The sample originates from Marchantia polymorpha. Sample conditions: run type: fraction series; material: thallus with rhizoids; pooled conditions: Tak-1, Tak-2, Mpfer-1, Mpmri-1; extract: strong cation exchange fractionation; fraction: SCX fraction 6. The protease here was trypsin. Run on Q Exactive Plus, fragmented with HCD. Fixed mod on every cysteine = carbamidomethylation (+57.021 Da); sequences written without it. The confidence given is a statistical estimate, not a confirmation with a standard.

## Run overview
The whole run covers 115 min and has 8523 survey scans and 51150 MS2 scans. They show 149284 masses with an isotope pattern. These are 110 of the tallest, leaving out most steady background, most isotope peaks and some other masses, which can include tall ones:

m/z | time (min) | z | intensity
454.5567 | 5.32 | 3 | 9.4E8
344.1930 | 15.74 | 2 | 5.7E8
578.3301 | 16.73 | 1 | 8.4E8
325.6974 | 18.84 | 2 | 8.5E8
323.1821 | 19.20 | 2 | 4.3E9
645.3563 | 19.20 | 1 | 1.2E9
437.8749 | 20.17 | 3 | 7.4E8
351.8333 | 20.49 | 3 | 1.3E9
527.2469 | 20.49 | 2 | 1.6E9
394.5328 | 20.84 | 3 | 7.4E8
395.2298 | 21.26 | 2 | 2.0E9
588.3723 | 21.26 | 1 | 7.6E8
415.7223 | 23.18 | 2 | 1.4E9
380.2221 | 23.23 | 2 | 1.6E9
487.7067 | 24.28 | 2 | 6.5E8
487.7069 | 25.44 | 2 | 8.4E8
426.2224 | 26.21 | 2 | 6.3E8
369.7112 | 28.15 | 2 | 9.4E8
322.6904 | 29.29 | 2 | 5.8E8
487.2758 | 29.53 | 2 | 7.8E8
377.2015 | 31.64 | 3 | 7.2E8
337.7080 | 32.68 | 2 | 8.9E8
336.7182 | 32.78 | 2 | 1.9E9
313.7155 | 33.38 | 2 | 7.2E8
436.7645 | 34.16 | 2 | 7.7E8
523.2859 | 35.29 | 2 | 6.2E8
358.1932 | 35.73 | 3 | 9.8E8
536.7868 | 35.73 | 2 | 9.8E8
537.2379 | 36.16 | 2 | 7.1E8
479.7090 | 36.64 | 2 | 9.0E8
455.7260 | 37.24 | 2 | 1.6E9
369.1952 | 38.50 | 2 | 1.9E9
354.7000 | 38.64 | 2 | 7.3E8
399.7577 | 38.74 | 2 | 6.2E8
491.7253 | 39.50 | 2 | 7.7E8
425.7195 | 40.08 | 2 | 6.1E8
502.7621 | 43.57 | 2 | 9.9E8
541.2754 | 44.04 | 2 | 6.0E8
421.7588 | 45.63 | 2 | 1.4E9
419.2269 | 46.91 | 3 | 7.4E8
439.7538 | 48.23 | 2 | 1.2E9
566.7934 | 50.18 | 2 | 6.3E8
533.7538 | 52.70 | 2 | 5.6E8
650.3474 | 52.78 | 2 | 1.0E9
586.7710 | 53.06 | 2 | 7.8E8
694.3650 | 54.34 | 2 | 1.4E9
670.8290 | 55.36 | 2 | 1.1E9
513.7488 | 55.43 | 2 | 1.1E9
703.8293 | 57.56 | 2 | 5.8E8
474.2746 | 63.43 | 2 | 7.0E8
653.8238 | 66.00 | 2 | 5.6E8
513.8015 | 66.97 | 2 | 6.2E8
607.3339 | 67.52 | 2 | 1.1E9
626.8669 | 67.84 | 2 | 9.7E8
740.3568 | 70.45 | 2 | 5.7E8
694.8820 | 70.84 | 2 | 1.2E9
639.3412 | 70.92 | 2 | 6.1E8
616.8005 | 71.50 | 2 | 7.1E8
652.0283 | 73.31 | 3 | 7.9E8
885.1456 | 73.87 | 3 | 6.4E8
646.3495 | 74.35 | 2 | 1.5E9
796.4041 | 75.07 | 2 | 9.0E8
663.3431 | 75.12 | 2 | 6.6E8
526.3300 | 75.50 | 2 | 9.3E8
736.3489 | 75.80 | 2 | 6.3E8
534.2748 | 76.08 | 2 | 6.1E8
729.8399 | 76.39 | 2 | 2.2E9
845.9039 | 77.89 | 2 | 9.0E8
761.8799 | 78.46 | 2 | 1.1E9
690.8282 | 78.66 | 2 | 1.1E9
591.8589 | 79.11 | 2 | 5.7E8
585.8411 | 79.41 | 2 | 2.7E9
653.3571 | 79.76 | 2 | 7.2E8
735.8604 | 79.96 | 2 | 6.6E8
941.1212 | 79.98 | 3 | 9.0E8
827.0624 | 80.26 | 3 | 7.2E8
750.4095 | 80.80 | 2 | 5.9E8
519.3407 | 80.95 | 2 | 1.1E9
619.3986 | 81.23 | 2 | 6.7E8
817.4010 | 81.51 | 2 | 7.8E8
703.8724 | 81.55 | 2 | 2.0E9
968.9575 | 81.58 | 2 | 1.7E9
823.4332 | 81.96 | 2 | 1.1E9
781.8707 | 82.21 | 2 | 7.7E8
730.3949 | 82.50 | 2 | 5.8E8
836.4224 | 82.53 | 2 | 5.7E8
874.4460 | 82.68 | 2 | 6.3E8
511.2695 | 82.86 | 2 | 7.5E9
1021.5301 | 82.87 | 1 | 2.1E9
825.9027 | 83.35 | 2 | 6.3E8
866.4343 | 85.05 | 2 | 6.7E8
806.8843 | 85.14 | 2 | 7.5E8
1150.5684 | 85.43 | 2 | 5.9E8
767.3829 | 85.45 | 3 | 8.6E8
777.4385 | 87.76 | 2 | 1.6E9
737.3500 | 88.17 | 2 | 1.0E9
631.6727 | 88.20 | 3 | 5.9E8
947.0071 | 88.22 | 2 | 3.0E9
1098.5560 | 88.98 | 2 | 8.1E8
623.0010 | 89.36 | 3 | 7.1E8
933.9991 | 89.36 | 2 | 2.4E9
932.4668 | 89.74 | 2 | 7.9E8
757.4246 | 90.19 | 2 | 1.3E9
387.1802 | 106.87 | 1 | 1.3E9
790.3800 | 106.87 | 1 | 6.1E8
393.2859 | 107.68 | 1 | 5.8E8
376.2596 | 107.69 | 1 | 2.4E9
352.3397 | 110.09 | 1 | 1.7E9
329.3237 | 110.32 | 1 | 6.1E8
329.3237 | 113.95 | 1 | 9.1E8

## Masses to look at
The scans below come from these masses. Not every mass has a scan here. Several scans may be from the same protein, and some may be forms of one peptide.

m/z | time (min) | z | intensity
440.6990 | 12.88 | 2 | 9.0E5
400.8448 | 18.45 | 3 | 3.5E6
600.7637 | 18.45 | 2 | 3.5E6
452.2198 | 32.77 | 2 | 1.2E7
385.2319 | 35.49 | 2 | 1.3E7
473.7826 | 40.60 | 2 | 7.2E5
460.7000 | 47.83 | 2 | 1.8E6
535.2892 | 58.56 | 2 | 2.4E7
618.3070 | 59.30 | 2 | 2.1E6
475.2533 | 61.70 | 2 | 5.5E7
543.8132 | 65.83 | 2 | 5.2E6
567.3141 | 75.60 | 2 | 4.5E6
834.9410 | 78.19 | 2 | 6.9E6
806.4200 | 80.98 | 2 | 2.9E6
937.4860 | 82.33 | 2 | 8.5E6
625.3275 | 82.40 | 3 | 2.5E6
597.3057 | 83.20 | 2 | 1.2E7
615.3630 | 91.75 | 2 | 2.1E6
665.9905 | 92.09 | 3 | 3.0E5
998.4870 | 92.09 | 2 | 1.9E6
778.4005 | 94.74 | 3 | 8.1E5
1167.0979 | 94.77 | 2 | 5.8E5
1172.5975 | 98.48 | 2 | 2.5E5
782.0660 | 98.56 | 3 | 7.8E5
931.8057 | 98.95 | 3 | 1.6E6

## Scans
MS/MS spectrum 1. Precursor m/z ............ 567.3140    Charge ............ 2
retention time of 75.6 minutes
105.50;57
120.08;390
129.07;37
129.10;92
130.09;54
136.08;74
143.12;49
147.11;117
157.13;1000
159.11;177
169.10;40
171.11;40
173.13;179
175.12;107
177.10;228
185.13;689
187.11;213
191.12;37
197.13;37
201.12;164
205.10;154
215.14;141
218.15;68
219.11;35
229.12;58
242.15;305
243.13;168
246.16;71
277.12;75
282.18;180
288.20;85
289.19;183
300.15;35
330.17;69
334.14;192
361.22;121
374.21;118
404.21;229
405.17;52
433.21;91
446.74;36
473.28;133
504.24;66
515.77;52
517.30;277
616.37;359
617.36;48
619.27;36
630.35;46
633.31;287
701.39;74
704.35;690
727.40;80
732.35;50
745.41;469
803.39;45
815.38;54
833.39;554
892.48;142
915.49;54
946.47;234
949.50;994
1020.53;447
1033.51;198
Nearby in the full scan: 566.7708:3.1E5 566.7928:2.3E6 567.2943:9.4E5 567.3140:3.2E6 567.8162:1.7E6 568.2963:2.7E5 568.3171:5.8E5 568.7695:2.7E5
Potential peptides:
1. LAGFEVIDAAK, 99%
Protein: Plant heme peroxidase family profile domain-containing protein (AXG93_4031s1180, A0A176WD76)
Ion assignments: 120.08 imm(F), 129.07 internal AG, 129.10 y(1)-H2O, 130.09 y(1)-NH3, 147.11 y(1), 157.13 a(2), 177.10 internal GF-CO, 185.13 b(2), 201.12 y(2)-NH3, 205.10 internal GF, 218.15 y(2), 229.12 internal EV, 242.15 b(3), 277.12 internal FE, 289.19 y(3), 300.15 internal IDA, 334.14 internal GFE, 404.21 y(4), 433.21 internal GFEV, 446.74 y(8)(2+), 517.30 y(5), 616.37 y(6), 727.40 y(7)-H2O, 745.41 y(7), 892.48 y(8), 949.50 y(9), 1020.53 y(10)
Probable co-eluting peptide: VSLEACVQAR (2+), giving 175.12 y(1), 187.11 b(2), 246.16 y(2), 374.21 y(3), 473.28 y(4), 633.31 y(5), 704.35 y(6), 833.39 y(7), 946.47 y(8), 1033.51 y(9)

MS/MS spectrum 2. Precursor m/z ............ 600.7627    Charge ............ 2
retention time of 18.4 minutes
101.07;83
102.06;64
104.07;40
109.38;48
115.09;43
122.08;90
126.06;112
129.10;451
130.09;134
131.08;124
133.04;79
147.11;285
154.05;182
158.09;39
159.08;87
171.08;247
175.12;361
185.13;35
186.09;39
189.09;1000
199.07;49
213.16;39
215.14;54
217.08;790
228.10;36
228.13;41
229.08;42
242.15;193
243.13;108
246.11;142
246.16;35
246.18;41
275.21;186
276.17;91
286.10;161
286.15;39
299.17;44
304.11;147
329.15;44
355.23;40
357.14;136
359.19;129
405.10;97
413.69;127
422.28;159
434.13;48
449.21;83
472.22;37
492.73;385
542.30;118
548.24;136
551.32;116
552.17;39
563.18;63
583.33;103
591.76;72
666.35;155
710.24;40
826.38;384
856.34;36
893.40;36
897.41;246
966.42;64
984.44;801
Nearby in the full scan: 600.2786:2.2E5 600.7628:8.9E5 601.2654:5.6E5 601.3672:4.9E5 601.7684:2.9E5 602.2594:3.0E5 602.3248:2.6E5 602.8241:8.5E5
Potential peptides:
1. SESACDEFKK, 99%
Protein: Stress-response A/B barrel domain-containing protein (Mp_5g08060, A0AAF6BG40)
Ion assignments: 102.06 imm(E), 129.10 y(1)-H2O, 130.09 y(1)-NH3, 131.08 internal SA-CO, 133.04 imm(C(cam)), 147.11 y(1), 159.08 internal SA, 189.09 a(2), 199.07 b(2)-H2O, 217.08 b(2), 275.21 y(2), 276.17 internal FK, 286.10 b(3)-H2O, 304.11 b(3), 357.14 b(4)-H2O, 405.10 internal CDE, 413.69 y(6)(2+), 422.28 y(3), 434.13 internal SACD, 449.21 y(7)(2+), 492.73 y(8)(2+), 548.24 y(9)-H2O(2+), 551.32 y(4), 552.17 internal CDEF, 591.76 prec-H2O(2+), 666.35 y(5), 826.38 y(6), 897.41 y(7), 966.42 y(8)-H2O, 984.44 y(8)

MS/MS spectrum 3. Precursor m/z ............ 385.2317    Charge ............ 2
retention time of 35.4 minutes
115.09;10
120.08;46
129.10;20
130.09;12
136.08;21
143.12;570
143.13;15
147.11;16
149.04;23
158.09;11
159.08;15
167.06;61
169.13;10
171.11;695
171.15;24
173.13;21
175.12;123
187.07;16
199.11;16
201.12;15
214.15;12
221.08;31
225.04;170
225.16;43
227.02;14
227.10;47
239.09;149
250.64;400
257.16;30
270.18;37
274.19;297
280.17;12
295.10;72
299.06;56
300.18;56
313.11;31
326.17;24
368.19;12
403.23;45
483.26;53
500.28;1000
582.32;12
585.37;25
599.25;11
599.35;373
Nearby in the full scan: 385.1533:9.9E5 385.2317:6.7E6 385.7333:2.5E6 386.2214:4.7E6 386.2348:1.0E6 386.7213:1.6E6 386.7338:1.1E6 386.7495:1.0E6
Potential peptides:
1. AVVPEVR, 85%
Protein: FRIGIDA-like protein (Mp_1g06900, A0AAF6AMD0)
Ion assignments: 143.12 a(2), 158.09 y(1)-NH3, 171.11 b(2), 175.12 y(1), 199.11 internal PE-CO, 227.10 internal PE, 250.64 y(4)(2+), 257.16 y(2)-NH3, 270.18 b(3), 274.19 y(2), 300.18 y(5)(2+), 326.17 internal VPE, 403.23 y(3), 483.26 y(4)-NH3, 500.28 y(4), 582.32 y(5)-NH3, 599.35 y(5)

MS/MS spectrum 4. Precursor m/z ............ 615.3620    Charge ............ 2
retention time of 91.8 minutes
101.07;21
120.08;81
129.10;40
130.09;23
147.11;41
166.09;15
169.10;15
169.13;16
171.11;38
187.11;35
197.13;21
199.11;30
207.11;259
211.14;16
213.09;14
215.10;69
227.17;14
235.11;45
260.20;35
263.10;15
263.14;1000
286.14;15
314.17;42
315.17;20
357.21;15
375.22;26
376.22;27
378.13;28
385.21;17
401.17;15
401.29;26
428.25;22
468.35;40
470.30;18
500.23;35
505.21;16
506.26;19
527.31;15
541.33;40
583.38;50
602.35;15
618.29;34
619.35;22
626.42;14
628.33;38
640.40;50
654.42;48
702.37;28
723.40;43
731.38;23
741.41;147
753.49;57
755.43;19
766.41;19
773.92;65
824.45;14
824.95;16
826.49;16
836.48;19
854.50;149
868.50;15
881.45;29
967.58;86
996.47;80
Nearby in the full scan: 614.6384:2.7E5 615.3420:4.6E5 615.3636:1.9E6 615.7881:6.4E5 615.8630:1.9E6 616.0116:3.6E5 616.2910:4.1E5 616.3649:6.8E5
Potential peptides:
1. VDVADKLIIPF, 99%
Protein: Stress-response A/B barrel domain-containing protein (Mp_5g08060, A0AAF6BG40)
Ion assignments: 120.08 imm(F), 166.09 y(1), 171.11 internal VA, 187.11 a(2), 211.14 internal IP, 215.10 b(2), 227.17 internal LI, 263.14 y(2), 286.14 internal DVA, 314.17 b(3), 315.17 internal ADK, 357.21 a(4), 376.22 y(3), 385.21 b(4), 401.17 internal DVAD, 428.25 internal ADKL, 468.35 internal KLII, 470.30 internal DKLI, 500.23 b(5), 628.33 b(6), 723.40 b(7)-H2O, 741.41 b(7), 836.48 b(8)-H2O, 854.50 b(8), 967.58 b(9)

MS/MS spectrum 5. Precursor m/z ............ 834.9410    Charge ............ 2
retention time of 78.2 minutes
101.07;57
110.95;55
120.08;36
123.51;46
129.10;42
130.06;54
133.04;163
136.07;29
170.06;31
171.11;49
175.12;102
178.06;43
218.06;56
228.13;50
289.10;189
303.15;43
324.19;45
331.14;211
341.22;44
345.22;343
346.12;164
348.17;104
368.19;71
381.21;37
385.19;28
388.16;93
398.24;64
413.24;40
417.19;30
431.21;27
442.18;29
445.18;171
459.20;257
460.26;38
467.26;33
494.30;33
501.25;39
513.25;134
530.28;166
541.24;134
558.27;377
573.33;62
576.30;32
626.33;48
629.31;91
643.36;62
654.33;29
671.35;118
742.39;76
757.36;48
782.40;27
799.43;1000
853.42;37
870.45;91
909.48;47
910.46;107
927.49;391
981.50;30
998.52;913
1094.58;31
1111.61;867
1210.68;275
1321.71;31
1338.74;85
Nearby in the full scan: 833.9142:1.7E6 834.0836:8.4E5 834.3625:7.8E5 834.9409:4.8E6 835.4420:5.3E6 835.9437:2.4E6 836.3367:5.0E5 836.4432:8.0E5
Potential peptides:
1. LGCQVIAQPELDGLR, 99%
Protein: 2Fe-2S ferredoxin (Mp_7g00690, A0AAF6BUU0)
Ion assignments: 101.07 imm(Q), 133.04 imm(C(cam)), 171.11 b(2), 175.12 y(1), 218.06 internal GC, 228.13 internal QV, 289.10 internal CQ, 303.15 a(3), 331.14 b(3), 341.22 internal QVI, 345.22 y(3), 346.12 internal GCQ, 388.16 internal CQV, 431.21 a(4), 442.18 b(4)-NH3, 445.18 internal GCQV, 459.20 b(4), 501.25 internal CQVI, 530.28 a(5), 541.24 b(5)-NH3, 558.27 b(5), 573.33 y(5), 643.36 a(6), 654.33 b(6)-NH3, 671.35 b(6), 742.39 b(7), 782.40 y(7)-NH3, 799.43 y(7), 853.42 b(8)-NH3, 870.45 b(8), 909.48 y(8)-H2O, 910.46 y(8)-NH3, 927.49 y(8), 981.50 y(9)-NH3, 998.52 y(9), 1094.58 y(10)-NH3, 1111.61 y(10), 1210.68 y(11), 1321.71 y(12)-NH3, 1338.74 y(12)

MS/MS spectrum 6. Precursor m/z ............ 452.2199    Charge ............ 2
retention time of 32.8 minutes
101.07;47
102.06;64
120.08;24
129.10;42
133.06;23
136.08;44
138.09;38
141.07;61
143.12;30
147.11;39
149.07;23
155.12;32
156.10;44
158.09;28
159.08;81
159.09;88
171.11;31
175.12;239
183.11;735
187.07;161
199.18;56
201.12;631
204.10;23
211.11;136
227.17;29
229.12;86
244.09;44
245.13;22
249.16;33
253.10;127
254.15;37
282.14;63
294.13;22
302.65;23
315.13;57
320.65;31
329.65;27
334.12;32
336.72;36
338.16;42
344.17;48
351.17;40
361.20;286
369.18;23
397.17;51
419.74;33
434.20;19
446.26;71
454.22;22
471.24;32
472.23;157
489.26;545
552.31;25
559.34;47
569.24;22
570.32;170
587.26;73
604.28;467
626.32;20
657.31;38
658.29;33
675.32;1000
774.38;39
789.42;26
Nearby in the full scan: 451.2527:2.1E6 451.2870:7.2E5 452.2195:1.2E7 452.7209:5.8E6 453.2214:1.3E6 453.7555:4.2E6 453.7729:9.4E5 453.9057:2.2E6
Potential peptides:
1. EVADQWR, 99%
Protein: FRIGIDA-like protein (Mp_1g06900, A0AAF6AMD0)
Ion assignments: 101.07 imm(Q), 102.06 a(1), 143.12 internal VA-CO, 158.09 y(1)-NH3, 159.08 internal AD-CO, 159.09 imm(W), 171.11 internal VA, 175.12 y(1), 187.07 internal AD, 201.12 a(2), 211.11 b(2)-H2O, 229.12 b(2), 244.09 internal DQ, 282.14 b(3)-H2O, 294.13 y(4)-NH3(2+), 302.65 y(4)(2+), 315.13 internal ADQ, 329.65 y(5)-NH3(2+), 338.16 y(5)(2+), 344.17 y(2)-NH3, 361.20 y(2), 397.17 b(4)-H2O, 471.24 y(3)-H2O, 472.23 y(3)-NH3, 489.26 y(3), 587.26 y(4)-NH3, 604.28 y(4), 657.31 y(5)-H2O, 658.29 y(5)-NH3, 675.32 y(5), 774.38 y(6)

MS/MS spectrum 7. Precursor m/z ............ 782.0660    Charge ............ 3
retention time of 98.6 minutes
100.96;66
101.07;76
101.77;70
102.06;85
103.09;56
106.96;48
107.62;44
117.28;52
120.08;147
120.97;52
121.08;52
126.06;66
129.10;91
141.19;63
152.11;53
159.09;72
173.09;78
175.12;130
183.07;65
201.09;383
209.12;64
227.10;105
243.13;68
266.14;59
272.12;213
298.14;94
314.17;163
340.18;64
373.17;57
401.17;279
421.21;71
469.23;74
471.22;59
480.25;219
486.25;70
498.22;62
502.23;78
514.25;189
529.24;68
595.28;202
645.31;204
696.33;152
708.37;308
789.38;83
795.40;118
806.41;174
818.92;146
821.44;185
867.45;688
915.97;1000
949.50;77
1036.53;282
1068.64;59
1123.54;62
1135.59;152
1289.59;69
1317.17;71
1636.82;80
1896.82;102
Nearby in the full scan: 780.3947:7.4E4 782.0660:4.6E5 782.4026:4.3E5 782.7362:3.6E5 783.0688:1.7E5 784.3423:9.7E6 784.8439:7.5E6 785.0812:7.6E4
Potential peptides:
1. AEAELPPPEFQVSQLIDSFAR, 99%
Protein: a variant or close relative of Plant heme peroxidase family profile domain-containing protein (AXG93_4031s1180, A0A176WD76)
Ion assignments: 101.07 imm(Q), 102.06 imm(E), 120.08 imm(F), 173.09 a(2), 175.12 y(1), 183.07 b(2)-H2O, 201.09 b(2), 227.10 internal PE, 243.13 internal EL, 272.12 b(3), 314.17 internal AEL, 340.18 internal ELP, 373.17 a(4), 401.17 b(4), 421.21 internal PPPE, 471.22 internal PPEF, 480.25 y(4), 486.25 a(5), 502.23 internal PEFQ, 514.25 b(5), 595.28 y(5), 696.33 internal PPPEFQ, 818.92 y(14)(2+), 821.44 y(7), 867.45 y(15)(2+), 915.97 y(16)(2+), 949.50 y(8), 1036.53 y(9), 1135.59 y(10), 1636.82 b(15)

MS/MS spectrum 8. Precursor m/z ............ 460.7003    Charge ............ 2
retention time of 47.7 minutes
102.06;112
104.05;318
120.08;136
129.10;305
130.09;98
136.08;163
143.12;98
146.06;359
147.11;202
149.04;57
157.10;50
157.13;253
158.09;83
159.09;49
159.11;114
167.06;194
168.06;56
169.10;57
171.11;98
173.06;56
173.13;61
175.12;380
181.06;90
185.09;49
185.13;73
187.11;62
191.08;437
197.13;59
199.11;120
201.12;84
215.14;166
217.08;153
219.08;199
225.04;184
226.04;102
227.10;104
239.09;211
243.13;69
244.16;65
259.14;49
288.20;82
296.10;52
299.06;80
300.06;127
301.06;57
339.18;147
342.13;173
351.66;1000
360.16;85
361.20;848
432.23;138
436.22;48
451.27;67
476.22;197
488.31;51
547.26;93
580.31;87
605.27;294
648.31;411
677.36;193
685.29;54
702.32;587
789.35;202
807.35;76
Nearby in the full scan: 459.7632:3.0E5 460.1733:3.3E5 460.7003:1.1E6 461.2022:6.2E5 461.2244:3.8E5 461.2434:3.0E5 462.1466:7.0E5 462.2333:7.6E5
Potential peptides:
1. MSPEDWR, 95%
Protein: Plant heme peroxidase family profile domain-containing protein (AXG93_4031s1180, A0A176WD76)
Ion assignments: 102.06 imm(E), 104.05 imm(M), 157.10 internal SP-CO, 158.09 y(1)-NH3, 159.09 imm(W), 175.12 y(1), 185.09 internal SP, 191.08 a(2), 199.11 internal PE-CO, 219.08 b(2), 227.10 internal PE, 342.13 internal PED, 351.66 y(5)(2+), 361.20 y(2), 476.22 y(3), 605.27 y(4), 685.29 y(5)-NH3, 702.32 y(5), 789.35 y(6)

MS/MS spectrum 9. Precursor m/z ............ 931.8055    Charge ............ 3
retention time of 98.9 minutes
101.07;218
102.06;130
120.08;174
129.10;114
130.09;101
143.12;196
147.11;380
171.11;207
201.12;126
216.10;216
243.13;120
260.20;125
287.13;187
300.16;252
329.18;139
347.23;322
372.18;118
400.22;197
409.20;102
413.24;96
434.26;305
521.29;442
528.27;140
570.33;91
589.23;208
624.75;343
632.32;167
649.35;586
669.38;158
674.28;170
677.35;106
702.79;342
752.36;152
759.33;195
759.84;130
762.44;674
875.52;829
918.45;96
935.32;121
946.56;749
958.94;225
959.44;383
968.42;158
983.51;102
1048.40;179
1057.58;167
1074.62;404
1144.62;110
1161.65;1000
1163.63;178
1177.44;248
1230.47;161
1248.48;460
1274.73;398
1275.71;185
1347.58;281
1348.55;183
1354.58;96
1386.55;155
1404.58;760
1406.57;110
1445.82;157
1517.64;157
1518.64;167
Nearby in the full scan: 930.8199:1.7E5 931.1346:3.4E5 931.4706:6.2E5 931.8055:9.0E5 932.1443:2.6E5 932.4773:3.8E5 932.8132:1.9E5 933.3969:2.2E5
Potential peptides:
1. IGEIDDM[Oxidation]EEEAVGILSQALIQSSSLK via the M+2 peak, 99%
Protein: Plant heme peroxidase family profile domain-containing protein (AXG93_4031s1180, A0A176WD76)
Ion assignments: 101.07 imm(Q), 102.06 imm(E), 129.10 y(1)-H2O, 130.09 y(1)-NH3, 143.12 a(2), 147.11 y(1), 171.11 b(2), 201.12 internal LS, 216.10 internal SQ, 243.13 internal EI, 260.20 y(2), 287.13 internal SQA, 300.16 b(3), 329.18 internal LSQ, 347.23 y(3), 400.22 internal LSQA, 413.24 b(4), 434.26 y(4), 521.29 y(5), 528.27 b(5), 632.32 y(6)-NH3, 649.35 y(6), 762.44 y(7), 875.52 y(8), 946.56 y(9), 1048.40 b(9), 1057.58 y(10)-NH3, 1074.62 y(10), 1144.62 y(11)-NH3, 1161.65 y(11), 1177.44 b(10), 1230.47 b(11)-H2O, 1248.48 b(11), 1274.73 y(12), 1347.58 b(12), 1404.58 b(13), 1517.64 b(14), 1518.64 b(14) iso1

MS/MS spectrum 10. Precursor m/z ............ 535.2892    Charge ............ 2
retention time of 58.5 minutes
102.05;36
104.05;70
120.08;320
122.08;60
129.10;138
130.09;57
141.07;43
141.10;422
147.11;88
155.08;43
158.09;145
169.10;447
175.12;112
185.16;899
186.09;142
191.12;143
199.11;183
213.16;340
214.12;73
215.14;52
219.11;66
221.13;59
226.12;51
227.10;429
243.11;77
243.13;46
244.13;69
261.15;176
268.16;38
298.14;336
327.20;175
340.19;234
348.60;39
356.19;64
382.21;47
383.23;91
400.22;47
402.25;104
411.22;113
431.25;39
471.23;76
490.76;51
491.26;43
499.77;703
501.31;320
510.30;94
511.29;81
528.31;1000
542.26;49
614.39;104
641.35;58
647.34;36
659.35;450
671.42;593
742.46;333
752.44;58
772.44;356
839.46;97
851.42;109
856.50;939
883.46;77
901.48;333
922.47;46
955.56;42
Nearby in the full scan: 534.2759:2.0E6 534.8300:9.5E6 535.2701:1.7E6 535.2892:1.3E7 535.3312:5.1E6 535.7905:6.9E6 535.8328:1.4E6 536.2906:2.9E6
Potential peptides:
1. APEIMPGLNK, 99%
Protein: B12D protein (Mp_3g04470, A0AAF6AXE0)
Ion assignments: 102.05 imm(E), 104.05 imm(M), 129.10 y(1)-H2O, 130.09 y(1)-NH3, 141.10 a(2), 147.11 y(1), 155.08 internal PG, 169.10 b(2), 199.11 internal PE-CO, 215.14 internal EI-CO, 227.10 internal PE, 243.13 internal EI, 244.13 y(2)-NH3, 261.15 y(2), 268.16 internal PGL, 298.14 b(3), 340.19 internal PEI, 382.21 internal PGLN, 383.23 a(4), 411.22 b(4), 431.25 y(4), 471.23 internal PEIM, 490.76 y(9)-H2O(2+), 491.26 y(9)-NH3(2+), 499.77 y(9)(2+), 511.29 y(5)-NH3, 528.31 y(5), 542.26 b(5), 659.35 y(6), 772.44 y(7), 883.46 y(8)-H2O, 901.48 y(8)
Probable co-eluting peptide: LVNAGIVQVR (2+), giving 175.12 y(1), 213.16 b(2), 327.20 b(3), 402.25 y(3), 501.31 y(4), 614.39 y(5), 671.42 y(6), 742.46 y(7), 856.50 y(8)

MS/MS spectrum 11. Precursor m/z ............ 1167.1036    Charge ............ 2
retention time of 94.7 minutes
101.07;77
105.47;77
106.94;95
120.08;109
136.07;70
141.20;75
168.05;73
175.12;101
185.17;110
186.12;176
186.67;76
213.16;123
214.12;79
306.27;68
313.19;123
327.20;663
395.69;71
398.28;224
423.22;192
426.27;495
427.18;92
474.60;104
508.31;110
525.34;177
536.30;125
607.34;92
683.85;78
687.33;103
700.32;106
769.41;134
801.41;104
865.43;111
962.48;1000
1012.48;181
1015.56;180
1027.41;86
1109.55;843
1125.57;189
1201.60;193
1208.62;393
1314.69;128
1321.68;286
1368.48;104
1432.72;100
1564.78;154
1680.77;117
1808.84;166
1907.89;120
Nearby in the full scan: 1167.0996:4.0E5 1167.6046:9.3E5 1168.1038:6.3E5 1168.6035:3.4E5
Potential peptides:
1. VLNVVEDDQIVFPEEAIFEK, 99%
Protein: Uncharacterized protein (Mp_4g11400, A0AAF6B8S9)
Ion assignments: 101.07 imm(Q), 120.08 imm(F), 185.17 a(2), 186.12 internal NV-CO, 213.16 b(2), 214.12 internal NV, 313.19 internal NVV, 327.20 b(3), 398.28 a(4), 423.22 y(3), 426.27 b(4), 427.18 internal PEEA, 508.31 b(5)-NH3, 525.34 b(5), 536.30 y(4), 607.34 y(5), 687.33 internal PEEAIF, 769.41 b(7), 865.43 y(7), 962.48 y(8), 1012.48 b(9), 1109.55 y(9), 1125.57 b(10), 1208.62 y(10), 1321.68 y(11), 1432.72 y(12)-NH3, 1564.78 y(13), 1808.84 y(15)

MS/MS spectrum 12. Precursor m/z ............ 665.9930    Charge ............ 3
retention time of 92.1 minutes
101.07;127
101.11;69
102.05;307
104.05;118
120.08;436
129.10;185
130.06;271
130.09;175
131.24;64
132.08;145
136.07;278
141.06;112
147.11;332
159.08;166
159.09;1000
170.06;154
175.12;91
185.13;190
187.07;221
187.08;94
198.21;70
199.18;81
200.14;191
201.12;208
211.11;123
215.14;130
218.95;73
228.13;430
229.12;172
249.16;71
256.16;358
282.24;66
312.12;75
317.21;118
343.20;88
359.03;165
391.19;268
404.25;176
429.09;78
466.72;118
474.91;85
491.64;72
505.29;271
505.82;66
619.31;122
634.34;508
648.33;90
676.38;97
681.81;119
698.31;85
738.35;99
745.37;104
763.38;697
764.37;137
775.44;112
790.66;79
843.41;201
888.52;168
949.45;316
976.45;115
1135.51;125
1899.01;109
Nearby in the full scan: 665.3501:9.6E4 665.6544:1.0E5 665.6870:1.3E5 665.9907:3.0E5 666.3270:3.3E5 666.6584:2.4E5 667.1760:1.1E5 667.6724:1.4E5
Potential peptides:
1. LNYLDLEDAWEETSAVK, 99%
Protein: Plant heme peroxidase family profile domain-containing protein (AXG93_4031s1180, A0A176WD76)
Ion assignments: 101.11 imm(K), 102.05 imm(E), 129.10 y(1)-H2O, 130.09 y(1)-NH3, 136.07 imm(Y), 141.06 internal SA-H2O, 147.11 y(1), 159.08 internal SA, 159.09 imm(W), 187.07 internal DA, 200.14 a(2), 201.12 internal LD-CO, 211.11 b(2)-NH3, 228.13 b(2), 229.12 internal LD, 317.21 y(3), 391.19 b(3), 404.25 y(4), 466.72 y(8)-NH3(2+), 505.29 y(5), 619.31 b(5), 634.34 y(6), 745.37 y(7)-H2O, 763.38 y(7), 843.41 b(7)-H2O, 949.45 y(8), 976.45 b(8), 1135.51 y(10)

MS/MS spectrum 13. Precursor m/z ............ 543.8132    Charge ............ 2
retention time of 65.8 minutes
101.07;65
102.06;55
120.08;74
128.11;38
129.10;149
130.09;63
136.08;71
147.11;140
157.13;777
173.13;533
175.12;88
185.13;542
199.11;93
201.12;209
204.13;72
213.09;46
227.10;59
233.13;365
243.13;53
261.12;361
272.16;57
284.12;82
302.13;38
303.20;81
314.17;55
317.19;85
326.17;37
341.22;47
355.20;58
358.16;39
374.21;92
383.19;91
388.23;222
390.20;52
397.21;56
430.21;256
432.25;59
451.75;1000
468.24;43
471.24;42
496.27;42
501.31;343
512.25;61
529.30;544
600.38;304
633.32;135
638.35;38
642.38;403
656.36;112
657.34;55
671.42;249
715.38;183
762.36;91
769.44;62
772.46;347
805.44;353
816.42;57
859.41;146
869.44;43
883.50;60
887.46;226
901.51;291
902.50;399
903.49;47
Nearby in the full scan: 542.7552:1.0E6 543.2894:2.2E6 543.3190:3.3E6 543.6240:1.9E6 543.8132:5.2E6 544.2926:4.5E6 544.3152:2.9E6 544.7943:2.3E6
Potential peptides:
1. LAPYLPEGVK, 99%
Protein: Uncharacterized protein (Mp_4g11400, A0AAF6B8S9)
Ion assignments: 102.06 imm(E), 129.10 y(1)-H2O, 130.09 y(1)-NH3, 136.08 imm(Y), 147.11 y(1), 157.13 a(2), 185.13 b(2), 199.11 internal PE-CO, 227.10 internal PE, 233.13 internal PY-CO, 261.12 internal PY, 284.12 internal PEG, 303.20 y(3), 374.21 internal PYL, 383.19 internal PEGV, 397.21 internal LPEG, 432.25 y(4), 451.75 y(8)(2+), 529.30 y(5), 642.38 y(6), 805.44 y(7), 902.50 y(8)

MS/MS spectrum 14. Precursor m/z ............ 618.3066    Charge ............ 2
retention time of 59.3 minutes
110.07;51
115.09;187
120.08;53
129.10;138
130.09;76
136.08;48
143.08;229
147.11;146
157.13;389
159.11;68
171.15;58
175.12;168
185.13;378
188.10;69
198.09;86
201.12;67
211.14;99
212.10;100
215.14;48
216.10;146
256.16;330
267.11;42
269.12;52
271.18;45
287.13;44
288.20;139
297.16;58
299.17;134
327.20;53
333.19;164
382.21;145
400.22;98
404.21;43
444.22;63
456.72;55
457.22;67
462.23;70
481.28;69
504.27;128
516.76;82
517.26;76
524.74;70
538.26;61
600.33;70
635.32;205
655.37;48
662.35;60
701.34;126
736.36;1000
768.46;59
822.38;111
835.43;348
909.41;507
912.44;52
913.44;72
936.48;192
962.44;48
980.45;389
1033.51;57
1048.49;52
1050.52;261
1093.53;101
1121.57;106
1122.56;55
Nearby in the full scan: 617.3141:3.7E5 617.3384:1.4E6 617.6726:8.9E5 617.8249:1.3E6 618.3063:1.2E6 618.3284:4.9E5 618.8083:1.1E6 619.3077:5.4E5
Potential peptides:
1. AALASCTVEWK, 99%
Protein: FRIGIDA-like protein (Mp_1g06900, A0AAF6AMD0)
Ion assignments: 115.09 a(2), 129.10 y(1)-H2O, 130.09 y(1)-NH3, 143.08 b(2), 147.11 y(1), 256.16 b(3), 327.20 b(4), 333.19 y(2), 444.22 y(3)-H2O, 462.23 y(3), 538.26 y(9)-H2O(2+), 662.35 y(5), 822.38 y(6), 909.41 y(7), 962.44 y(8)-H2O, 980.45 y(8), 1093.53 y(9)

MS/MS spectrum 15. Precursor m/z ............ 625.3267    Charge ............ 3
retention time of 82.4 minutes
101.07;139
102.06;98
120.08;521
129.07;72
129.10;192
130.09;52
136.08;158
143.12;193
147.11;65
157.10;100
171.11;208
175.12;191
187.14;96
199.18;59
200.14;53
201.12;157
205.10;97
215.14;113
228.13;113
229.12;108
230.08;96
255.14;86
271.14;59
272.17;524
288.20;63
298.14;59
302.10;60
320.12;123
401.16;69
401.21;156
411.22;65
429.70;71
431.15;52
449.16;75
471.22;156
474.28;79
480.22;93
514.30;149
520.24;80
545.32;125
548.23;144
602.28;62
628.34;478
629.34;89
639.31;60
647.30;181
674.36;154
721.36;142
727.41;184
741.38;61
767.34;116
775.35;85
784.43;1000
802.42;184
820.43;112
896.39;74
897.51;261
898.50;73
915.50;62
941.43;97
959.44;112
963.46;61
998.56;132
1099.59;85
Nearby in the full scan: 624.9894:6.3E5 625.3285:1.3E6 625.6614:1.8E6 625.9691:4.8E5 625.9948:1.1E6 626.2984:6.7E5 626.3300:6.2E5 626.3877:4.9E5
Potential peptides:
1. FGDEVVQTTIGVNIEPR, 99%
Protein: Stress-response A/B barrel domain-containing protein (Mp_5g08060, A0AAF6BG40)
Ion assignments: 101.07 imm(Q), 102.06 imm(E), 120.08 imm(F), 129.10 internal GV-CO, 143.12 internal IG-CO, 157.10 internal GV, 171.11 internal IG, 175.12 y(1), 187.14 internal TI-CO, 200.14 internal VQ-CO, 201.12 internal EV-CO, 205.10 b(2), 215.14 internal TI, 228.13 internal VQ, 229.12 internal EV, 255.14 y(2)-NH3, 271.14 internal GVN, 272.17 y(2), 302.10 internal GDE, 320.12 b(3), 401.16 internal GDEV, 401.21 y(3), 431.15 b(4)-H2O, 449.16 b(4), 514.30 y(4), 520.24 a(5), 548.23 b(5), 628.34 y(5), 647.30 b(6), 727.41 y(6), 775.35 b(7), 784.43 y(7), 897.51 y(8), 959.44 b(9)-H2O, 998.56 y(9)

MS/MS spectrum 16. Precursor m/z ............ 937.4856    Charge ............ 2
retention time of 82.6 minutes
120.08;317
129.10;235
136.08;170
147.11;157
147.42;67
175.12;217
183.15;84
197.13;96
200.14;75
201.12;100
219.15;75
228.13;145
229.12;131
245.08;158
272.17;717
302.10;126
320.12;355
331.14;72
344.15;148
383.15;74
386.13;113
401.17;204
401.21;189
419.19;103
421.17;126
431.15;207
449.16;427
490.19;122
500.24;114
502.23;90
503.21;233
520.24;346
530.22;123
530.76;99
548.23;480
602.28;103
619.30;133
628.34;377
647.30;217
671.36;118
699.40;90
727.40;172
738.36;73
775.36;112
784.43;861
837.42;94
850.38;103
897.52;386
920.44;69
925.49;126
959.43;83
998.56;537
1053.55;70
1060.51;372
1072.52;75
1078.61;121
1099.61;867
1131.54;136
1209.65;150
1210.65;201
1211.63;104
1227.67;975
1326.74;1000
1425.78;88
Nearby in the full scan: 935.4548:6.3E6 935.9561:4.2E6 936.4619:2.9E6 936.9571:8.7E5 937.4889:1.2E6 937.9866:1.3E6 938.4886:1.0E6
Same neutral mass as scan 15, in a different charge state and at about the same time. The peaks in common include that scan's y(1), y(2), y(3), y(5), y(6), y(7), y(8) and y(9).
Potential peptides:
1. FGDEVVQTTIGVNIEPR, 99%
Protein: Stress-response A/B barrel domain-containing protein (Mp_5g08060, A0AAF6BG40)
Ion assignments: 120.08 imm(F), 175.12 y(1), 200.14 internal VQ-CO, 201.12 internal EV-CO, 228.13 internal VQ, 229.12 internal EV, 245.08 internal DE, 272.17 y(2), 302.10 internal GDE, 320.12 b(3), 344.15 internal DEV, 401.21 y(3), 421.17 a(4), 431.15 b(4)-H2O, 449.16 b(4), 520.24 a(5), 530.22 b(5)-H2O, 548.23 b(5), 619.30 a(6), 628.34 y(5), 647.30 b(6), 727.40 y(6), 775.36 b(7), 784.43 y(7), 897.52 y(8), 959.43 b(9)-H2O, 998.56 y(9), 1072.52 b(10)-H2O, 1099.61 y(10), 1209.65 y(11)-H2O, 1210.65 y(11)-NH3, 1227.67 y(11), 1326.74 y(12)

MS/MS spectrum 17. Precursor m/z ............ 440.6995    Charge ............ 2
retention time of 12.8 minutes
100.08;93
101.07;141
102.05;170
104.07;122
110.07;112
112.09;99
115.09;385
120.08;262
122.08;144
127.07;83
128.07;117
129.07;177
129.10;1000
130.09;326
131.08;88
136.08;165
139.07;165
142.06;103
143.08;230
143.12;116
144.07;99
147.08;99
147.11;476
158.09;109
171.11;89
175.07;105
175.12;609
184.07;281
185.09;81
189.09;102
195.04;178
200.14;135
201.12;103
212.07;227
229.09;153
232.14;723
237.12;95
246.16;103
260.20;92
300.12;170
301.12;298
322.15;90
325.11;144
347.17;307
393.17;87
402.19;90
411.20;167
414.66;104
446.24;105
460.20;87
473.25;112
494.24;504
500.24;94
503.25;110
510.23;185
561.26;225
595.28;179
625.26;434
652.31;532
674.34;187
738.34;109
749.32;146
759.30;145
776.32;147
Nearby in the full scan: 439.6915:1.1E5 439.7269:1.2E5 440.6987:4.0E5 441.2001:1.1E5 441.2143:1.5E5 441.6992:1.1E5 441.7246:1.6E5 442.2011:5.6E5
Potential peptides:
1. NNGTFDGR, 99%
Protein: non-specific serine/threonine protein kinase (Mp_3g18020, A0AAF6B223)
Ion assignments: 112.09 imm(R-NH3), 120.08 imm(F), 158.09 y(1)-NH3, 175.12 y(1), 212.07 b(2)-NH3, 229.09 b(2), 232.14 y(2), 347.17 y(3), 494.24 y(4), 595.28 y(5), 652.31 y(6), 749.32 y(7)-NH3

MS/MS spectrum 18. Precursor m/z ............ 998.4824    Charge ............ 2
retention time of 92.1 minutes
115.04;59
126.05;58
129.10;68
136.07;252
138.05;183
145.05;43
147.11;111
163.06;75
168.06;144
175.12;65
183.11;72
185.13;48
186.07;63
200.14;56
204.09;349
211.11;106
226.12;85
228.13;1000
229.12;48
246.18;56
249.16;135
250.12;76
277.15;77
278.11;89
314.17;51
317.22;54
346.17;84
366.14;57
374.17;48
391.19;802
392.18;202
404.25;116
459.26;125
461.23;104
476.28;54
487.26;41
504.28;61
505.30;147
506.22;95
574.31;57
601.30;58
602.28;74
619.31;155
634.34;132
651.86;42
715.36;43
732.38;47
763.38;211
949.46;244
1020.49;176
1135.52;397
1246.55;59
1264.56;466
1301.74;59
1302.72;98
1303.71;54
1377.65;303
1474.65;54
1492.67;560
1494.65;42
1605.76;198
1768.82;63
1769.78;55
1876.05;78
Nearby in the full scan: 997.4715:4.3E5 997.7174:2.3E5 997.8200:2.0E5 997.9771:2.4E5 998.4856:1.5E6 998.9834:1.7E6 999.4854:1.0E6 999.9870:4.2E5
The same neutral mass as scan 12, at another charge and at about the same time. Shared peaks include that scan's y(1), y(3), y(4), y(5), y(6), y(7), y(8) and y(10).
Potential peptides:
1. LNYLDLEDAWEETSAVK, 99%
Protein: Plant heme peroxidase family profile domain-containing protein (AXG93_4031s1180, A0A176WD76)
Ion assignments: 129.10 y(1)-H2O, 136.07 imm(Y), 147.11 y(1), 200.14 a(2), 211.11 b(2)-NH3, 228.13 b(2), 229.12 internal LD, 246.18 y(2), 249.16 internal YL-CO, 250.12 internal NY-CO, 277.15 internal YL, 278.11 internal NY, 317.22 y(3), 374.17 b(3)-NH3, 391.19 b(3), 392.18 internal YLD, 404.25 y(4), 487.26 b(4)-NH3, 505.30 y(5), 506.22 internal NYLD, 601.30 b(5)-H2O, 602.28 b(5)-NH3, 619.31 b(5), 634.34 y(6), 715.36 b(6)-NH3, 732.38 b(6), 763.38 y(7), 949.46 y(8), 1020.49 y(9), 1135.52 y(10), 1246.55 y(11)-H2O, 1264.56 y(11), 1377.65 y(12), 1492.67 y(13), 1605.76 y(14), 1768.82 y(15)

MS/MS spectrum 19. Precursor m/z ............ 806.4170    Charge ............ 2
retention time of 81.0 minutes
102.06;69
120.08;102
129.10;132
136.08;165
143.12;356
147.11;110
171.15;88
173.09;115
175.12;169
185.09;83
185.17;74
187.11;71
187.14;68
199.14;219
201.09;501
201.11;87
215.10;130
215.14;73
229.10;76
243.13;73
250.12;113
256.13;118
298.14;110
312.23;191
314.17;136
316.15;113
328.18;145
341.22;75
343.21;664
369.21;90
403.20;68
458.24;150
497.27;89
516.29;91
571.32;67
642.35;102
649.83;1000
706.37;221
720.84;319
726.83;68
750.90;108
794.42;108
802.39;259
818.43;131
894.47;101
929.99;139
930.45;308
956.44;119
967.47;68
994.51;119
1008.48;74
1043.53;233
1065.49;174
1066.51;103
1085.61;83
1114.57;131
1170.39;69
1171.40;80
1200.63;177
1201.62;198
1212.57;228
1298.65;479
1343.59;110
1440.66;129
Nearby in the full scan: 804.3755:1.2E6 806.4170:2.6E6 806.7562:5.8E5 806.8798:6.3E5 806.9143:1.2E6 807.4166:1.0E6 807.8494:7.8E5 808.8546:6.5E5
Potential peptides:
1. AELPSALQCAIDPAR, 90%
Protein: FRIGIDA-like protein (Mp_1g06900, A0AAF6AMD0)
Ion assignments: 102.06 imm(E), 173.09 a(2), 175.12 y(1), 185.09 internal PS, 201.09 b(2), 215.14 internal EL-CO, 243.13 internal EL, 256.13 internal PSA, 314.17 b(3), 343.21 y(3), 369.21 internal LPSA, 458.24 y(4), 497.27 internal PSALQ, 571.32 y(5), 642.35 y(6), 649.83 y(12)(2+), 706.37 y(13)(2+), 802.39 y(7), 930.45 y(8), 1043.53 y(9), 1114.57 y(10), 1201.62 y(11), 1298.65 y(12)

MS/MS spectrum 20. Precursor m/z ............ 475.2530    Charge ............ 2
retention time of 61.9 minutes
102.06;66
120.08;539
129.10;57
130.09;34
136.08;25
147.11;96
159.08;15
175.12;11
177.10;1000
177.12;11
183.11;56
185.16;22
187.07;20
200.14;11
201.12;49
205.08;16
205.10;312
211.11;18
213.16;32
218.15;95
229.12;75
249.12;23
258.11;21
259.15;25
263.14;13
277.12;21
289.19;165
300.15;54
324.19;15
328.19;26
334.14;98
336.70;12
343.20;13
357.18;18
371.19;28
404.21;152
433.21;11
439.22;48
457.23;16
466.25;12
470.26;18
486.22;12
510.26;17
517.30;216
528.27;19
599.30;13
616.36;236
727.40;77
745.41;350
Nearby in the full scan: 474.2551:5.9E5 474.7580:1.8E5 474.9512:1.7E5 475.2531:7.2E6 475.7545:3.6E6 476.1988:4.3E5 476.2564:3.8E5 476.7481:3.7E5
Potential peptides:
1. GFEVLDAAK, 50%
2. GFEVIDAAK, 50%
The I/L forms fit the peaks equally well.
Protein: Plant heme peroxidase family profile domain-containing protein (AXG93_4031s1180, A0A176WD76)
Ion assignments for the first candidate: 102.06 imm(E), 120.08 imm(F), 129.10 y(1)-H2O, 130.09 y(1)-NH3, 147.11 y(1), 159.08 internal DA-CO, 177.10 a(2), 185.16 internal VL-CO, 187.07 internal DA, 200.14 y(2)-H2O, 201.12 y(2)-NH3, 205.10 b(2), 211.11 internal EV-H2O, 213.16 internal VL, 218.15 y(2), 229.12 internal EV, 249.12 internal FE-CO, 258.11 internal DAA, 259.15 y(5)(2+), 277.12 internal FE, 289.19 y(3), 300.15 internal LDA, 328.19 internal VLD, 334.14 b(3), 371.19 internal LDAA, 404.21 y(4), 457.23 internal EVLD, 466.25 prec-H2O(2+), 517.30 y(5), 616.36 y(6), 727.40 y(7)-H2O, 745.41 y(7)

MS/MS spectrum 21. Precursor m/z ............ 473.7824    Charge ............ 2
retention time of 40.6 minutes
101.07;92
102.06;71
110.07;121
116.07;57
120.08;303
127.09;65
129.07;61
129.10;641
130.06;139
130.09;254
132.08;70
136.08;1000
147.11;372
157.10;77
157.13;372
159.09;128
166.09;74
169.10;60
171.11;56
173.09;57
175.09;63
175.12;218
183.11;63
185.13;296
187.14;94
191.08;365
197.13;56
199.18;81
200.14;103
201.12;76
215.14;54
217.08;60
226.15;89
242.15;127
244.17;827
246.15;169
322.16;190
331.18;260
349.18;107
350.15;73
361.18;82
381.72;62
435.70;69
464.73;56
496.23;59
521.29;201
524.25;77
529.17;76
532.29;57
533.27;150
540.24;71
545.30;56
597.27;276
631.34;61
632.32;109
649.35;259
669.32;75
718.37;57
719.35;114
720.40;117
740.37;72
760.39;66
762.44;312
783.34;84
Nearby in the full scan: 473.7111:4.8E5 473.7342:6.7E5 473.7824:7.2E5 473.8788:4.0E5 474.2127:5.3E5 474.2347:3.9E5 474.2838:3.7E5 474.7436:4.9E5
Potential peptides:
1. ALIQSSSLK, 80%
Protein: Plant heme peroxidase family profile domain-containing protein (AXG93_4031s1180, A0A176WD76), if the peptide is right
Ion assignments: 101.07 imm(Q), 129.10 y(1)-H2O, 130.09 y(1)-NH3, 147.11 y(1), 157.13 a(2), 185.13 b(2), 381.72 y(7)(2+), 521.29 y(5), 631.34 y(6)-H2O, 632.32 y(6)-NH3, 649.35 y(6), 762.44 y(7)

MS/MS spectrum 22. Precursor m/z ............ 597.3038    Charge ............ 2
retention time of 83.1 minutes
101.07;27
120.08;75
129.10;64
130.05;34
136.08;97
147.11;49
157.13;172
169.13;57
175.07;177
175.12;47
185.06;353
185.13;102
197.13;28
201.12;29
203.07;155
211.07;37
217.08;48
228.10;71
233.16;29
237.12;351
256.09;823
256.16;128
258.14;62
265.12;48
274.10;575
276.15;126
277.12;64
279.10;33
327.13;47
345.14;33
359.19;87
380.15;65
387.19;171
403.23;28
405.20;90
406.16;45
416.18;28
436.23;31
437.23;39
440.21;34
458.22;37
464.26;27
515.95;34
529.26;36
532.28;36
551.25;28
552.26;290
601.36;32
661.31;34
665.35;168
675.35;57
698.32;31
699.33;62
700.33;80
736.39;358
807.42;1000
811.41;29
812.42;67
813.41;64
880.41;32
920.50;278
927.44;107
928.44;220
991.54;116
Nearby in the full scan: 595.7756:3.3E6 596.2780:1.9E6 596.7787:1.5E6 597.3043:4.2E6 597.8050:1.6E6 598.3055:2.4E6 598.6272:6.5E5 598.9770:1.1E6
Potential peptides:
1. DSAIAAIFEEK, 99%
Protein: FRIGIDA-like protein (Mp_1g06900, A0AAF6AMD0)
Ion assignments: 120.08 imm(F), 129.10 y(1)-H2O, 147.11 y(1), 157.13 internal AI-CO, 175.07 a(2), 185.06 b(2)-H2O, 185.13 internal AI, 203.07 b(2), 256.09 b(3)-H2O, 256.16 internal AIA, 258.14 y(2)-H2O, 274.10 b(3), 276.15 y(2), 277.12 internal FE, 359.19 a(4), 387.19 b(4), 403.23 internal AAIF, 405.20 y(3), 406.16 internal FEE, 440.21 b(5)-H2O, 458.22 b(5), 529.26 b(6), 552.26 y(4), 665.35 y(5), 736.39 y(6), 807.42 y(7), 920.50 y(8), 991.54 y(9)
Probable co-eluting peptide: TYDLFDNFR (2+), giving 175.12 y(1), 265.12 b(2), 380.15 b(3), 436.23 y(3), 551.25 y(4), 698.32 y(5), 811.41 y(6)

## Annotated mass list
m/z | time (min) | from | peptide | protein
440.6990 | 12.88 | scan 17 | NNGTFDGR | non-specific serine/threonine protein kinase (A0AAF6B223)
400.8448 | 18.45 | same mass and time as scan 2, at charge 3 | SESACDEFKK | Stress-response A/B barrel domain-containing protein (A0AAF6BG40)
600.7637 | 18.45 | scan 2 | SESACDEFKK | Stress-response A/B barrel domain-containing protein (A0AAF6BG40)
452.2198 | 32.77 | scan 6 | EVADQWR | FRIGIDA-like protein (A0AAF6AMD0)
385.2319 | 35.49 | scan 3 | AVVPEVR | FRIGIDA-like protein (A0AAF6AMD0)
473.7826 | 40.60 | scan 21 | ALIQSSSLK (uncertain) | Plant heme peroxidase family profile domain-containing protein (A0A176WD76), if the peptide is right
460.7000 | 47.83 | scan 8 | MSPEDWR | Plant heme peroxidase family profile domain-containing protein (A0A176WD76)
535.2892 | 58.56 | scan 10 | APEIMPGLNK | B12D protein (A0AAF6AXE0)
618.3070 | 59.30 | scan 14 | AALASCTVEWK | FRIGIDA-like protein (A0AAF6AMD0)
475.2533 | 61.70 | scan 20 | GFEVLDAAK (I or L uncertain) | Plant heme peroxidase family profile domain-containing protein (A0A176WD76)
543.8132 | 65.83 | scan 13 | LAPYLPEGVK | Uncharacterized protein (A0AAF6B8S9)
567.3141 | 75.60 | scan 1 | LAGFEVIDAAK | Plant heme peroxidase family profile domain-containing protein (A0A176WD76)
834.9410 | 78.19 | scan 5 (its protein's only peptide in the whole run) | LGCQVIAQPELDGLR | 2Fe-2S ferredoxin (A0AAF6BUU0) (rests on one peptide)
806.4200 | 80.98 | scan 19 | AELPSALQCAIDPAR | FRIGIDA-like protein (A0AAF6AMD0)
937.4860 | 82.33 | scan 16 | FGDEVVQTTIGVNIEPR | Stress-response A/B barrel domain-containing protein (A0AAF6BG40)
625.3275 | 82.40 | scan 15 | FGDEVVQTTIGVNIEPR | Stress-response A/B barrel domain-containing protein (A0AAF6BG40)
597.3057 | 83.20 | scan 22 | DSAIAAIFEEK | FRIGIDA-like protein (A0AAF6AMD0)
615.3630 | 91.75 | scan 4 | VDVADKLIIPF | Stress-response A/B barrel domain-containing protein (A0AAF6BG40)
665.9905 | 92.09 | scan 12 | LNYLDLEDAWEETSAVK | Plant heme peroxidase family profile domain-containing protein (A0A176WD76)
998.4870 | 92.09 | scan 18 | LNYLDLEDAWEETSAVK | Plant heme peroxidase family profile domain-containing protein (A0A176WD76)
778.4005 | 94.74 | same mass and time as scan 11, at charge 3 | VLNVVEDDQIVFPEEAIFEK | Uncharacterized protein (A0AAF6B8S9)
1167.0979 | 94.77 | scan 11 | VLNVVEDDQIVFPEEAIFEK | Uncharacterized protein (A0AAF6B8S9)
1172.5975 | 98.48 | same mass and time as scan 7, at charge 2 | AEAELPPPEFQVSQLIDSFAR | a variant or close relative of Plant heme peroxidase family profile domain-containing protein (A0A176WD76)
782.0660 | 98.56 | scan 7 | AEAELPPPEFQVSQLIDSFAR | a variant or close relative of Plant heme peroxidase family profile domain-containing protein (A0A176WD76)
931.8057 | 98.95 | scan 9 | IGEIDDM[Oxidation]EEEAVGILSQALIQSSSLK via the M+2 peak | Plant heme peroxidase family profile domain-containing protein (A0A176WD76)

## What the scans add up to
- Scans 1, 7, 8, 9, 12, 18 and 20: 6 peptides of Plant heme peroxidase family profile domain-containing protein (AXG93_4031s1180, A0A176WD76) or of its close relatives. Scan 21 may belong here too.
- Scans 2, 4, 15 and 16: 3 peptides of Stress-response A/B barrel domain-containing protein (Mp_5g08060, A0AAF6BG40). These scans cover residues 97-107, 172-188 and 203-212 of its 245 residues.
- Scans 3, 6, 14, 19 and 22: 5 peptides of FRIGIDA-like protein (Mp_1g06900, A0AAF6AMD0). These scans cover residues 35-45, 106-116, 221-227, 260-274 and 344-350 of its 654 residues.
- Scans 11 and 13: 2 peptides of Uncharacterized protein (Mp_4g11400, A0AAF6B8S9). These scans cover residues 66-85 and 237-246 of its 342 residues.